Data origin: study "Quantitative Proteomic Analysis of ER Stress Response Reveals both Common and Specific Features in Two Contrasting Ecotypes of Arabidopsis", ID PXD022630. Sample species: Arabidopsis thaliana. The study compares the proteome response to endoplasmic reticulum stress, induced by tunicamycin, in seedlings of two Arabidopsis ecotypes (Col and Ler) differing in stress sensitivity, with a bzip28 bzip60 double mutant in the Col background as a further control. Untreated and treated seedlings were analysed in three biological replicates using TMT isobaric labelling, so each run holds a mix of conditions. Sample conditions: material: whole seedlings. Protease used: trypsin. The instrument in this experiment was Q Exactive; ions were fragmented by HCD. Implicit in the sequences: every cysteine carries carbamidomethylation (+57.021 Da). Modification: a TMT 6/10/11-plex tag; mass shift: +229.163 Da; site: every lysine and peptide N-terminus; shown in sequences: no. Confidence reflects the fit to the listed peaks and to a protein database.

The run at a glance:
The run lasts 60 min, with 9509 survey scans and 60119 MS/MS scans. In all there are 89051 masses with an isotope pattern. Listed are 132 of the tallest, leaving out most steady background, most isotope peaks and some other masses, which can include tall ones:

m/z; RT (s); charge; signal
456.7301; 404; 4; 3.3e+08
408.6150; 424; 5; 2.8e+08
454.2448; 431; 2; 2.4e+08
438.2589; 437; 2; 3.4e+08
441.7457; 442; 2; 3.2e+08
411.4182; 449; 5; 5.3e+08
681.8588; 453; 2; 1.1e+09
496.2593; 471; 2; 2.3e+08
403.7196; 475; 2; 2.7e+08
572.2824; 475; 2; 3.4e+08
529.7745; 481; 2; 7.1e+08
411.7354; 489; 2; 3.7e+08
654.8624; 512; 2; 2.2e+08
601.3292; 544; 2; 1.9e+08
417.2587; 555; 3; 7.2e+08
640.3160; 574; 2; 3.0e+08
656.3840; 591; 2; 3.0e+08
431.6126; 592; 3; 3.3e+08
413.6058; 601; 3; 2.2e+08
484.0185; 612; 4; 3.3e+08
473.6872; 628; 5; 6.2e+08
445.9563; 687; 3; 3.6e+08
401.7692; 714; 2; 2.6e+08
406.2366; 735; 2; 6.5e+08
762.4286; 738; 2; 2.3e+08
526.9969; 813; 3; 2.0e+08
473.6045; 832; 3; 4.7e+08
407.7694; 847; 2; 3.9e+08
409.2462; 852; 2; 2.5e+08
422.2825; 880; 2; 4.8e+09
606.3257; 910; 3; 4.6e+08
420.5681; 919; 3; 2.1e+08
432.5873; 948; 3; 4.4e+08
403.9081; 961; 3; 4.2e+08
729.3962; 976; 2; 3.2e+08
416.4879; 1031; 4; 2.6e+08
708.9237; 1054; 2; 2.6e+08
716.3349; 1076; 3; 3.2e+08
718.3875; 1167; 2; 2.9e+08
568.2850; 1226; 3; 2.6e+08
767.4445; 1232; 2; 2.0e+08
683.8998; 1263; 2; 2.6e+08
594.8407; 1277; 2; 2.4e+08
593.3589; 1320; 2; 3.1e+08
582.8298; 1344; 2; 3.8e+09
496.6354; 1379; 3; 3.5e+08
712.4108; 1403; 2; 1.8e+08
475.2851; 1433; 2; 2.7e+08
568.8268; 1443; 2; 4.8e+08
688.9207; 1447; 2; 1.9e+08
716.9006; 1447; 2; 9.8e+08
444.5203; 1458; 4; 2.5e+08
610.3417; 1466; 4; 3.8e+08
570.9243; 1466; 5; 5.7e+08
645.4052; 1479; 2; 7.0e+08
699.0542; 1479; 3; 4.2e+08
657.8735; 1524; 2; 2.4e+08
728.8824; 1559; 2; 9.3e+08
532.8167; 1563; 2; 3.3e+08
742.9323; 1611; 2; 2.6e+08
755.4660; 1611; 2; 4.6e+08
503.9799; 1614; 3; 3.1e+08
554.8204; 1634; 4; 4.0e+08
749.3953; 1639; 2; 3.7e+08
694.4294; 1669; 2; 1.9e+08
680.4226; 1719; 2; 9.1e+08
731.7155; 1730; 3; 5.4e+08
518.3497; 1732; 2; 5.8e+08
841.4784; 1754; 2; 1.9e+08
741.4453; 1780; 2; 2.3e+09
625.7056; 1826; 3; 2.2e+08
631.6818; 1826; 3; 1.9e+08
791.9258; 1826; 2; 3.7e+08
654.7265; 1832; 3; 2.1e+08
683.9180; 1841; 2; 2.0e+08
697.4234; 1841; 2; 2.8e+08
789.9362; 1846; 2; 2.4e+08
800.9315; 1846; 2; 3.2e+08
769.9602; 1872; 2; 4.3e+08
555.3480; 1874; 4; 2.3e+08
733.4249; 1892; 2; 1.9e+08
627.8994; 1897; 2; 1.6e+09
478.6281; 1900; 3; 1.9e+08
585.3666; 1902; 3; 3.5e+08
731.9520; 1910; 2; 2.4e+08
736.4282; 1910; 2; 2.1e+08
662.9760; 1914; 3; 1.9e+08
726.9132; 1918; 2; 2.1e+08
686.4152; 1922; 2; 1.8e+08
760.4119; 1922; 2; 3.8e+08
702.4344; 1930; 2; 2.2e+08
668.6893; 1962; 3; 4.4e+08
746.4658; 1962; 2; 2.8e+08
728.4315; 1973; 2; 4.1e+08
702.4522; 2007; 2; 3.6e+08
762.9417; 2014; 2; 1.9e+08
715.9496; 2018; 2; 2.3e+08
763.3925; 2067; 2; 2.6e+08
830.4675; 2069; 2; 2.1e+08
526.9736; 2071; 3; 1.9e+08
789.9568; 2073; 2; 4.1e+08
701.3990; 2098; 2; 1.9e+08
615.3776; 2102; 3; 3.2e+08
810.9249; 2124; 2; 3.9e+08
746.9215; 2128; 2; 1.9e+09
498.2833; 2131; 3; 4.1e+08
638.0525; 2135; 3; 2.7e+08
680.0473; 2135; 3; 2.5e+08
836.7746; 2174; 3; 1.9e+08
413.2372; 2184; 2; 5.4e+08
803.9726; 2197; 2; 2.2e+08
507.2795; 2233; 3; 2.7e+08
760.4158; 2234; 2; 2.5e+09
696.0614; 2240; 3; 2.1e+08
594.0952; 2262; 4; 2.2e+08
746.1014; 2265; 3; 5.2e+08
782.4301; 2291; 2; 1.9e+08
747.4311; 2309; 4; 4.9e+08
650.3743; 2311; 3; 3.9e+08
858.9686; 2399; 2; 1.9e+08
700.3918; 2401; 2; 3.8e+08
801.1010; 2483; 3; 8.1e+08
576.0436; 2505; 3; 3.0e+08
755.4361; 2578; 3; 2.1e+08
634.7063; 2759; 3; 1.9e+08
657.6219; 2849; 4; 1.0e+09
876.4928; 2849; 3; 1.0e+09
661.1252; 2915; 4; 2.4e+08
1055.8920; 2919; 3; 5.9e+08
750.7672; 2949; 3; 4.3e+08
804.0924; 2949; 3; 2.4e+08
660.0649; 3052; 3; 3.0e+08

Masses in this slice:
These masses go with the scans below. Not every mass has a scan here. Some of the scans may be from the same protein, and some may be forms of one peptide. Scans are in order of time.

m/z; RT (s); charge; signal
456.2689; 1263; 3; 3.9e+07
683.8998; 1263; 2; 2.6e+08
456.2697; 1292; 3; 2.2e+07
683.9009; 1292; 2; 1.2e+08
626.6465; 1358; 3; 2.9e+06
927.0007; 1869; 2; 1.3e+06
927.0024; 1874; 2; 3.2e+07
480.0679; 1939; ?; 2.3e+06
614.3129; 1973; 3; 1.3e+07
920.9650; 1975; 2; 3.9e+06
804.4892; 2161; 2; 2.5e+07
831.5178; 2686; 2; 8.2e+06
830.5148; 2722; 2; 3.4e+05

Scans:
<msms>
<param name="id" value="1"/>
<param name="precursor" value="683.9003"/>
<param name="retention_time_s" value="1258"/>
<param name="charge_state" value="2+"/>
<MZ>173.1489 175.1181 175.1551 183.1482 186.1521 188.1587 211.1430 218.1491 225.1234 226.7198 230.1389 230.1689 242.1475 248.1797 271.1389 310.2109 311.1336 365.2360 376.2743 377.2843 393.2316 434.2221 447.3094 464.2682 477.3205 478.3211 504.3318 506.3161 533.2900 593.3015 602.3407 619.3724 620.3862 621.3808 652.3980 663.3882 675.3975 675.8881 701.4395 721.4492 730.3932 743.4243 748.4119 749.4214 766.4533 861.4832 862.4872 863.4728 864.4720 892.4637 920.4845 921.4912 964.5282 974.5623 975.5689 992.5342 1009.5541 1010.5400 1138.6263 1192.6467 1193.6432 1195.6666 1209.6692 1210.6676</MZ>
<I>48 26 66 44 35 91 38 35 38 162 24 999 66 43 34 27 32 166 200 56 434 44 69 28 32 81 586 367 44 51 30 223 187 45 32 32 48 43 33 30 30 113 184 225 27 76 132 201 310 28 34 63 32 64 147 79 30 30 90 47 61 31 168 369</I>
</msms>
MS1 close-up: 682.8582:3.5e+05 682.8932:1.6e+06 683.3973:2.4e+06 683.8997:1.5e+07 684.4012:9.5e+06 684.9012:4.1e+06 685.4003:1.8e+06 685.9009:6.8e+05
Leading candidate: YLIEN[Deamidated]GAK - 0.98
From: Phosphoglycerate kinase 1, chloroplastic (PGK1, Q9LD57)
Interpreted peaks: 230.17 is tag ion, 504.33 is y3, 393.23 is b1, 506.32 is b2, 863.47 is b5, 376.27 is y1, 748.41 is y5, 365.24 is a1, 478.32 is a2, 861.48 is y6, 447.31 is y2, 974.56 is y7, 377.28 is y1 M+1, 675.40 is precursor-NH3 2+, 675.89 is precursor-NH3 2+ M+1, 920.48 is b6, 730.39 is y5-H2O, 602.34 is y4-NH3

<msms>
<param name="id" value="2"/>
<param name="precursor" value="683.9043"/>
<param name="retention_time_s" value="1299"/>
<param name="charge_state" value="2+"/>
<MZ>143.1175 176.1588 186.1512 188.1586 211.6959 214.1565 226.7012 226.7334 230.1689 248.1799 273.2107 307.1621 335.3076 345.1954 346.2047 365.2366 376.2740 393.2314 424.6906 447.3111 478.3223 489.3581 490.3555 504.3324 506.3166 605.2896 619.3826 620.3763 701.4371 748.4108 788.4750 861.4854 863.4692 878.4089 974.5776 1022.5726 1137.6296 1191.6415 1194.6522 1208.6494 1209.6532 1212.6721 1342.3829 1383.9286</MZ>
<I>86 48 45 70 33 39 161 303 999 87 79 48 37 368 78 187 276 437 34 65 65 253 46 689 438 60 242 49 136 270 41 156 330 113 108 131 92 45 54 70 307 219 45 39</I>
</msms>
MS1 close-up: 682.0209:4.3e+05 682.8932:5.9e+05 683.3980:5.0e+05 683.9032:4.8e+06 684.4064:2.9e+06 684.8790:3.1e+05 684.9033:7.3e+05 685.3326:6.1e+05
The same precursor as scan 1. Shared peaks include scan 1's b1, b2, b5, y1, y2, y3, y6 and y7.
Leading candidate: YLIEN[Deamidated]GAK - 0.90
From: Phosphoglycerate kinase 1, chloroplastic (PGK1, Q9LD57)
Interpreted peaks: 230.17 is tag ion, 504.33 is y3, 506.32 is b2, 393.23 is b1, 863.47 is b5, 376.27 is y1, 365.24 is a1, 861.49 is y6, 974.58 is y7, 447.31 is y2, 478.32 is a2

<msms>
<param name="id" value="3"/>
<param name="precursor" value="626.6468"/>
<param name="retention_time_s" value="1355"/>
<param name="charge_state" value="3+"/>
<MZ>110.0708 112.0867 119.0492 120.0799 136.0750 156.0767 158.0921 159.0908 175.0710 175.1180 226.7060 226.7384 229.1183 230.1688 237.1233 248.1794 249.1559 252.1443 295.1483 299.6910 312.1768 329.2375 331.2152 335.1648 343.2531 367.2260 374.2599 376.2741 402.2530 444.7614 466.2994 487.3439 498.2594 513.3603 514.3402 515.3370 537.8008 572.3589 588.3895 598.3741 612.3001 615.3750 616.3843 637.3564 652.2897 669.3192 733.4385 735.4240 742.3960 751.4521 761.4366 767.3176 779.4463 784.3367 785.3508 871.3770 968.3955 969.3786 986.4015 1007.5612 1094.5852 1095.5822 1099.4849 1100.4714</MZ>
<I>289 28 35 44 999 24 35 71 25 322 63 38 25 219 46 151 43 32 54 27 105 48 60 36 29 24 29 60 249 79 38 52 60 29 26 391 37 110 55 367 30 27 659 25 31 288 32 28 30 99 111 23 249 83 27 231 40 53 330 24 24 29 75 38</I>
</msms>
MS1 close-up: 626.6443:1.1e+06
Leading candidate: TALTYIDSDGNWHR - 0.99
From: ATPase 1, plasma membrane-type (AHA1, P20649)
Interpreted peaks: 136.08 is immonium Y, 616.38 is b4, 515.34 is b3, 598.37 is b4-H2O, 986.40 is y8, 175.12 is y1, 110.07 is immonium H, 669.32 is y5, 402.25 is b2, 779.45 is b5, 871.38 is y7, 230.17 is tag ion, 761.44 is b5-H2O, 312.18 is y2, 751.45 is a5, 784.34 is y6, 1099.48 is y9, 159.09 is immonium W, 331.22 is b1, 498.26 is y3, 588.39 is a4, 295.15 is y2-NH3, 969.38 is y8-NH3, 487.34 is a3, 968.40 is y8-H2O, 1100.47 is y9 M+1, 335.16 is y5 2+, 158.09 is y1-NH3, 652.29 is y5-NH3, 612.30 is y4, 374.26 is a2, 1095.58 is b8 M+1, 112.09 is immonium R-NH3, 785.35 is y6 M+1, 229.12 is internal ID, 1007.56 is b7, 1094.59 is b8, 767.32 is y6-NH3

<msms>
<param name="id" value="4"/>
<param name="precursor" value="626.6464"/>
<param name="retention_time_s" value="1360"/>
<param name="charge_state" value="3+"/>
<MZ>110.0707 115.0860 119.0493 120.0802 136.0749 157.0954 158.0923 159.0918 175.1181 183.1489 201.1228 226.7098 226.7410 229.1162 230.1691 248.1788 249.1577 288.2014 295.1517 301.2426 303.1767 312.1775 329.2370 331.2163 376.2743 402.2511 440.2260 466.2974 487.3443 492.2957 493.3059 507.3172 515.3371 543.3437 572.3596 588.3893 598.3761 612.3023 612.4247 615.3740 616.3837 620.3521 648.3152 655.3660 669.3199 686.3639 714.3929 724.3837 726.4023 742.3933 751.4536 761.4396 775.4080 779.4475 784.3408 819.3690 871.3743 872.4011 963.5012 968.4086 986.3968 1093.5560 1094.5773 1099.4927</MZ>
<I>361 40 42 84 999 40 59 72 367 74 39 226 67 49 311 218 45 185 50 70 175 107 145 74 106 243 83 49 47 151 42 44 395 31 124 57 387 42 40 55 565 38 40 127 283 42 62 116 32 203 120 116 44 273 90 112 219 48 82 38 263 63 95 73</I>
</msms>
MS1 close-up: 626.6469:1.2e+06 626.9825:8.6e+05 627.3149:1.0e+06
The same precursor as scan 3 and at about the same time. Recurring here: that scan's y1, y2, y4, y5, y6, y7, y8 and y9.
Leading candidate: TALTYIDSDGNWHR - 0.99
From: ATPase 1, plasma membrane-type (AHA1, P20649)
Interpreted peaks: 136.07 is immonium Y, 616.38 is b4, 515.34 is b3, 598.38 is b4-H2O, 175.12 is y1, 110.07 is immonium H, 230.17 is tag ion, 669.32 is y5, 779.45 is b5, 986.40 is y8, 402.25 is b2, 871.37 is y7, 751.45 is a5, 761.44 is b5-H2O, 312.18 is y2, 1094.58 is b8, 784.34 is y6, 331.22 is b1, 1099.49 is y9, 159.09 is immonium W, 158.09 is y1-NH3, 588.39 is a4, 295.15 is y2-NH3, 229.12 is internal ID, 487.34 is a3, 612.30 is y4, 201.12 is internal ID-CO, 968.41 is y8-H2O

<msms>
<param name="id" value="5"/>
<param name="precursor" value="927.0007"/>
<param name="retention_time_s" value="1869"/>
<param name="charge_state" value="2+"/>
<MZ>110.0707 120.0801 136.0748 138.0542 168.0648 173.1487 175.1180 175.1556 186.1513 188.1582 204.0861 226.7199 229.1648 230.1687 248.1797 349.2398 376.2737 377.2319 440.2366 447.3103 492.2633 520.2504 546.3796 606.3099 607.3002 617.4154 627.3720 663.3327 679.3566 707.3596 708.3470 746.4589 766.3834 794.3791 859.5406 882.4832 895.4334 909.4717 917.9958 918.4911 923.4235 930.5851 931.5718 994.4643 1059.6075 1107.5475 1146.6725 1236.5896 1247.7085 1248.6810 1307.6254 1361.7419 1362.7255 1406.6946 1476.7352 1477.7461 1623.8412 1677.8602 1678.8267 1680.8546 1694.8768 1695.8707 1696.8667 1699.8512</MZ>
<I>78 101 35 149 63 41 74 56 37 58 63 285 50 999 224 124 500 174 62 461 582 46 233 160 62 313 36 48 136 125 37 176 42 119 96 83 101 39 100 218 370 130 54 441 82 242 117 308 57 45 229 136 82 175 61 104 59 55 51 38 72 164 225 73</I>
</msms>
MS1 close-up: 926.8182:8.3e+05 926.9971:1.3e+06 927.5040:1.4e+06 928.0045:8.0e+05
Leading candidate: FDNTSEALEAVAK - 0.99
From: Probable nucleolar protein 5-2 (NOP5-2, Q9MAB3)
Interpreted peaks: 230.17 is tag ion, 492.26 is b2, 376.27 is y1, 447.31 is y2, 994.46 is b7, 923.42 is b6, 617.42 is y4, 1236.59 is b9, 1107.55 is b8, 546.38 is y3, 1307.63 is b10, 918.49 is precursor-NH3 2+, 746.46 is y5, 1406.69 is b11, 606.31 is b3, 1361.74 is y11, 679.36 is a4, 930.59 is y7, 707.36 is b4, 349.24 is a1, 794.38 is b5, 1477.75 is b12, 120.08 is immonium F, 895.43 is a6, 918.00 is precursor-H2O 2+, 859.54 is y6, 1362.73 is y11 M+1, 1247.71 is y10, 766.38 is a5

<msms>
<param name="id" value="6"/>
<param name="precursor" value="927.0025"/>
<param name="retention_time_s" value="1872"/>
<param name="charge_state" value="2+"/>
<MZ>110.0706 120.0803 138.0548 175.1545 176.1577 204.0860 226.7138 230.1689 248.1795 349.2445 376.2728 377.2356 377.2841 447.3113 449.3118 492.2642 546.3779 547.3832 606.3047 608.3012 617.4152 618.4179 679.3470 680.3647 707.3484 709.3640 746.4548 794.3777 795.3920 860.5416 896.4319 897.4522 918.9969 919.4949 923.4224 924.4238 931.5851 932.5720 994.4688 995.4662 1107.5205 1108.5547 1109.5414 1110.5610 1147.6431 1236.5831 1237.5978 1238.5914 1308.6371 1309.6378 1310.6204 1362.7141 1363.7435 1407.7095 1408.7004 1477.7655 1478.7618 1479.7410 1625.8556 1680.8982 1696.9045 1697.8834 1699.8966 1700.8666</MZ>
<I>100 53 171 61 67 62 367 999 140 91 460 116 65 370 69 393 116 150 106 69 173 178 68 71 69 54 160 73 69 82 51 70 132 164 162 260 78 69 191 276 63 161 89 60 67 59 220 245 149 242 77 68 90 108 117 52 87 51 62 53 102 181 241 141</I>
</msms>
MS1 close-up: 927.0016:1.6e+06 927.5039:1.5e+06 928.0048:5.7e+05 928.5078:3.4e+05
Same precursor as scan 5 and at about the same time. Recurring here: that scan's b6, b7, b9, y1, y2, y3, y4 and y5.
Leading candidate: FDNTSEALEAVAK - 0.99
From: Probable nucleolar protein 5-2 (NOP5-2, Q9MAB3)
Interpreted peaks: 230.17 is tag ion, 376.27 is y1, 492.26 is b2, 447.31 is y2, 994.47 is b7, 617.42 is y4, 923.42 is b6, 746.45 is y5, 377.24 is b1, 546.38 is y3, 606.30 is b3, 349.24 is a1, 794.38 is b5, 795.39 is b5 M+1, 707.35 is b4, 679.35 is a4, 1236.58 is b9, 120.08 is immonium F

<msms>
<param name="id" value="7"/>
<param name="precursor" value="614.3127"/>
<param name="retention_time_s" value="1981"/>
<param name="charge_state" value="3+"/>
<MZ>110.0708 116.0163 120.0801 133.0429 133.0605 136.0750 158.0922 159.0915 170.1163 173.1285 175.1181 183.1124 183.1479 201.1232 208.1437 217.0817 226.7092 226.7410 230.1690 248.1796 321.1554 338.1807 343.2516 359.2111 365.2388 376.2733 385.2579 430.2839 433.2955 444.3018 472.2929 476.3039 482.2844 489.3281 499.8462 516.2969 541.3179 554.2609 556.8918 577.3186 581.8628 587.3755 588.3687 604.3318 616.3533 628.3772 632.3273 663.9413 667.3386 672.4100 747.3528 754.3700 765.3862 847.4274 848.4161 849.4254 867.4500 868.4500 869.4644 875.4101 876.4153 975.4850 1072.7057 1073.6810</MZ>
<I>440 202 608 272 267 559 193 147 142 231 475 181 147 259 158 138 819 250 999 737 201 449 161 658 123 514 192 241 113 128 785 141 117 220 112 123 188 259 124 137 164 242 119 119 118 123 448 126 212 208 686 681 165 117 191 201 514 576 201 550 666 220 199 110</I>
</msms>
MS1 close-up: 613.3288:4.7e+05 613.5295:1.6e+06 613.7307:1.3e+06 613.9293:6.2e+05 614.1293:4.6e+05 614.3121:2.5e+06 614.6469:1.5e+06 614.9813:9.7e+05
Leading candidate: ELCDQVLSLSEYR - 0.99
From: Probable nucleolar protein 5-2 (NOP5-2, Q9MAB3)
Interpreted peaks: 230.17 is tag ion, 472.29 is b2, 747.35 is b4, 754.37 is y6, 359.21 is b1, 136.08 is immonium Y, 875.41 is b5, 867.45 is y7, 175.12 is y1, 338.18 is y2, 632.33 is b3, 133.04 is immonium C(cam), 667.34 is y5, 321.16 is y2-NH3, 158.09 is y1-NH3, 444.30 is a2, 604.33 is a3

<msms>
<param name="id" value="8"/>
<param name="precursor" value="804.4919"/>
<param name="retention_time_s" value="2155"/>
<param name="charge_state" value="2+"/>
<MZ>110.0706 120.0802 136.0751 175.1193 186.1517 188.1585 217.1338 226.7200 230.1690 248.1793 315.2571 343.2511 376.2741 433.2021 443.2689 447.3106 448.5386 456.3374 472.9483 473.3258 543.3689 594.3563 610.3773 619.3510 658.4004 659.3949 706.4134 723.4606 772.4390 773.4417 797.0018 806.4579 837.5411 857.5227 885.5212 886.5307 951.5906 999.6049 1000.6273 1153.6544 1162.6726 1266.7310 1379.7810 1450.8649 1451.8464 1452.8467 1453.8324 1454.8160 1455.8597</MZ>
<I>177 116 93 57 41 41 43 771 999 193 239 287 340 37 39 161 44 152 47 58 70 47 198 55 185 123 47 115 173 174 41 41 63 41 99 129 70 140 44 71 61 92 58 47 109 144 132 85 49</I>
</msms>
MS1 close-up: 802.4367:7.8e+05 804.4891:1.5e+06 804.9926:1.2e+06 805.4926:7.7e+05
Leading candidate: IISDNILYAK - 0.99
From: Probable nucleolar protein 5-2 (NOP5-2, Q9MAB3)
Interpreted peaks: 230.17 is tag ion, 376.27 is y1, 343.25 is b1, 315.26 is a1, 610.38 is y3, 658.40 is b4, 773.44 is b5 M+1, 772.44 is b5, 447.31 is y2, 456.34 is b2, 659.39 is b4 M+1, 723.46 is y4, 885.52 is b6, 136.08 is immonium Y, 543.37 is b3, 857.52 is a6

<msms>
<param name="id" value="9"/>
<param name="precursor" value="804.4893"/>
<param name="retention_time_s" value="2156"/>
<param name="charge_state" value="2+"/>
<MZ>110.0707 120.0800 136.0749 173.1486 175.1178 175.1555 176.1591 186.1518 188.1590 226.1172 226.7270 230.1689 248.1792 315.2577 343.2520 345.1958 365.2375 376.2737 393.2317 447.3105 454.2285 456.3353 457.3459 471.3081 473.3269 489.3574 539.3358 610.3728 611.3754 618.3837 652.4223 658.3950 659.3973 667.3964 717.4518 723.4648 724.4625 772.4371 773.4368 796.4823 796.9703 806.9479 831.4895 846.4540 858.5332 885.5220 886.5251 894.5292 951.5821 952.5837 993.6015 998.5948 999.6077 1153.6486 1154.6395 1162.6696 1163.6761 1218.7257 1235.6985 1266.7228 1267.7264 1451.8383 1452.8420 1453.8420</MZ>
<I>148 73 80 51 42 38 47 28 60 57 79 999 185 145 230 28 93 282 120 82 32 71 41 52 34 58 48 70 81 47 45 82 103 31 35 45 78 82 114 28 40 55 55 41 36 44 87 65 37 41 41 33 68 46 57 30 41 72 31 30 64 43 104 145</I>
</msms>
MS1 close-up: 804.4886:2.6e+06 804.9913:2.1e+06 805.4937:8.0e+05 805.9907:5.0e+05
Same precursor as scan 8 and at about the same time. Shared peaks include that scan's b1, b2, b4, b5, b6, y1, y2 and y3.
Leading candidate: IISDNILYAK - 0.99
From: Probable nucleolar protein 5-2 (NOP5-2, Q9MAB3)
Interpreted peaks: 230.17 is tag ion, 376.27 is y1, 343.25 is b1, 315.26 is a1, 447.31 is y2, 658.40 is b4, 772.44 is b5, 136.07 is immonium Y, 456.34 is b2, 610.37 is y3, 885.52 is b6, 457.35 is b2 M+1, 998.59 is b7

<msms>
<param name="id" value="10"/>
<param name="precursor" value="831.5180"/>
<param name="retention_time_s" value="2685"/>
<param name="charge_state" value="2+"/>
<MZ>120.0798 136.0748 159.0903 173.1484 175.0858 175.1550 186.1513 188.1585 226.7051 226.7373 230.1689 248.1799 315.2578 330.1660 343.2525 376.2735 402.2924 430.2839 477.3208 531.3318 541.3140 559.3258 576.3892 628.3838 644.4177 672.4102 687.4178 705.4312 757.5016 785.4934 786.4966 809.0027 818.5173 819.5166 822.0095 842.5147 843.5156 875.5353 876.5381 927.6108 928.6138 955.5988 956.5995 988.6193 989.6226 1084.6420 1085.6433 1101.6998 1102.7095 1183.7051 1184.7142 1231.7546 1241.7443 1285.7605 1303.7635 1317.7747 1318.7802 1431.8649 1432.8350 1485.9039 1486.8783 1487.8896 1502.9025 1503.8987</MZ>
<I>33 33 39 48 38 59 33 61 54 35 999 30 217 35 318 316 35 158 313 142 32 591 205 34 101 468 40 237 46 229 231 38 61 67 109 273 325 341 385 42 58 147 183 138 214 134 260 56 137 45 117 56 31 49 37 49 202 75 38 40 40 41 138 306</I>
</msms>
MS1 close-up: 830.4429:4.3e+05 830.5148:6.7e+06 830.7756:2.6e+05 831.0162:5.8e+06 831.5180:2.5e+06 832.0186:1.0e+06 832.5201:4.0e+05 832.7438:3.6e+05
Leading candidate: LSELLGIEVTK at M+2 - 0.99
From: Phosphoglycerate kinase 1, chloroplastic (PGK1, Q9LD57)
Interpreted peaks: 230.17 is tag ion, 559.33 is b3, 672.41 is b4, 876.54 is y6 M+1, 875.54 is y6, 843.52 is b6 M+1, 343.25 is b1, 376.27 is y1, 477.32 is y2, 842.51 is b6, 1085.64 is b8 M+1, 705.43 is y4, 786.50 is b5 M+1, 785.49 is b5, 315.26 is a1, 989.62 is y7 M+1, 576.39 is y3, 1318.78 is y10 M+1, 956.60 is b7 M+1, 430.28 is b2, 955.60 is b7, 531.33 is a3, 988.62 is y7, 1102.71 is y8 M+1, 1084.64 is b8, 1184.71 is b9 M+1, 644.42 is a4, 819.52 is y5 M+1, 818.52 is y5, 928.61 is a7 M+1, 1101.70 is y8, 1317.77 is y10, 757.50 is a5, 1183.71 is b9, 927.61 is a7, 687.42 is y4-H2O, 402.29 is a2, 330.17 is internal SEL, 541.31 is b3-H2O

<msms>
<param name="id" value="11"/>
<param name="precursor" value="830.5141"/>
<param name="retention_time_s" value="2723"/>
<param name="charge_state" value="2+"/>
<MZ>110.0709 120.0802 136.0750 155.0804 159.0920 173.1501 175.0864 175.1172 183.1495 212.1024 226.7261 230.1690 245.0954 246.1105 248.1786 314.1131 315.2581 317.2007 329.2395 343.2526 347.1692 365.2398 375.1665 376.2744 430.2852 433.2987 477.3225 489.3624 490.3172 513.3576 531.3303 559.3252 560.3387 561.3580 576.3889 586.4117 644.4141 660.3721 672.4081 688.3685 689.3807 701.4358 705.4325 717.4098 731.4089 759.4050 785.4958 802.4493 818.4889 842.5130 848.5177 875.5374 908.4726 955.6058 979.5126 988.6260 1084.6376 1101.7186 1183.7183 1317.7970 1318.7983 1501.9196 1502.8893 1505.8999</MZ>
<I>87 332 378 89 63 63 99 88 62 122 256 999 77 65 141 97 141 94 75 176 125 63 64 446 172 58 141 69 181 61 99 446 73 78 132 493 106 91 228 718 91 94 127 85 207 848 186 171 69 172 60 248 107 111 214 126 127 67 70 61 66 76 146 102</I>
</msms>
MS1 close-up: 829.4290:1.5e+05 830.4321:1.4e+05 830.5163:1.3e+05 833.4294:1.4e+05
Leading candidate: LSELLGIEVTK - 0.99
From: Phosphoglycerate kinase 1, chloroplastic (PGK1, Q9LD57)
Interpreted peaks: 230.17 is tag ion, 559.33 is b3, 376.27 is y1, 875.54 is y6, 672.41 is b4, 785.50 is b5, 343.25 is b1, 842.51 is b6, 430.29 is b2, 477.32 is y2, 315.26 is a1, 576.39 is y3, 1084.64 is b8, 705.43 is y4, 988.63 is y7, 955.61 is b7, 644.41 is a4, 531.33 is a3, 1183.72 is b9, 1101.72 is y8, 1318.80 is y10 M+1, 1317.80 is y10

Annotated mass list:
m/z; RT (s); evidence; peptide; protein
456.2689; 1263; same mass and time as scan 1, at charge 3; YLIEN[Deamidated]GAK; PGK1
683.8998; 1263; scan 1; YLIEN[Deamidated]GAK; PGK1
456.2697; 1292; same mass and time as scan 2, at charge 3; YLIEN[Deamidated]GAK; PGK1
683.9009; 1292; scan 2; YLIEN[Deamidated]GAK; PGK1
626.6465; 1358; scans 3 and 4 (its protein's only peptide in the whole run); TALTYIDSDGNWHR; AHA1 (rests on one peptide)
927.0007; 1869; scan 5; FDNTSEALEAVAK; NOP5-2
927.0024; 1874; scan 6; FDNTSEALEAVAK; NOP5-2
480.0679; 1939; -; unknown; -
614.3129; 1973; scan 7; ELCDQVLSLSEYR; NOP5-2
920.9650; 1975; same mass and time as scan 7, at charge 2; ELCDQVLSLSEYR; NOP5-2
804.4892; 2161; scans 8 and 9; IISDNILYAK; NOP5-2
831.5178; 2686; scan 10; LSELLGIEVTK at M+2; PGK1
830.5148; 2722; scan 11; LSELLGIEVTK; PGK1

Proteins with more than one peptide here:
- Scans 1, 2, 10 and 11: 2 peptides of Phosphoglycerate kinase 1, chloroplastic (PGK1, Q9LD57). These scans cover residues 126-133 and 159-169 of its 481 residues.
- Scans 5, 6, 7, 8 and 9: 3 peptides of Probable nucleolar protein 5-2 (NOP5-2, Q9MAB3). These scans cover residues 51-63, 196-205 and 255-267 of its 533 residues.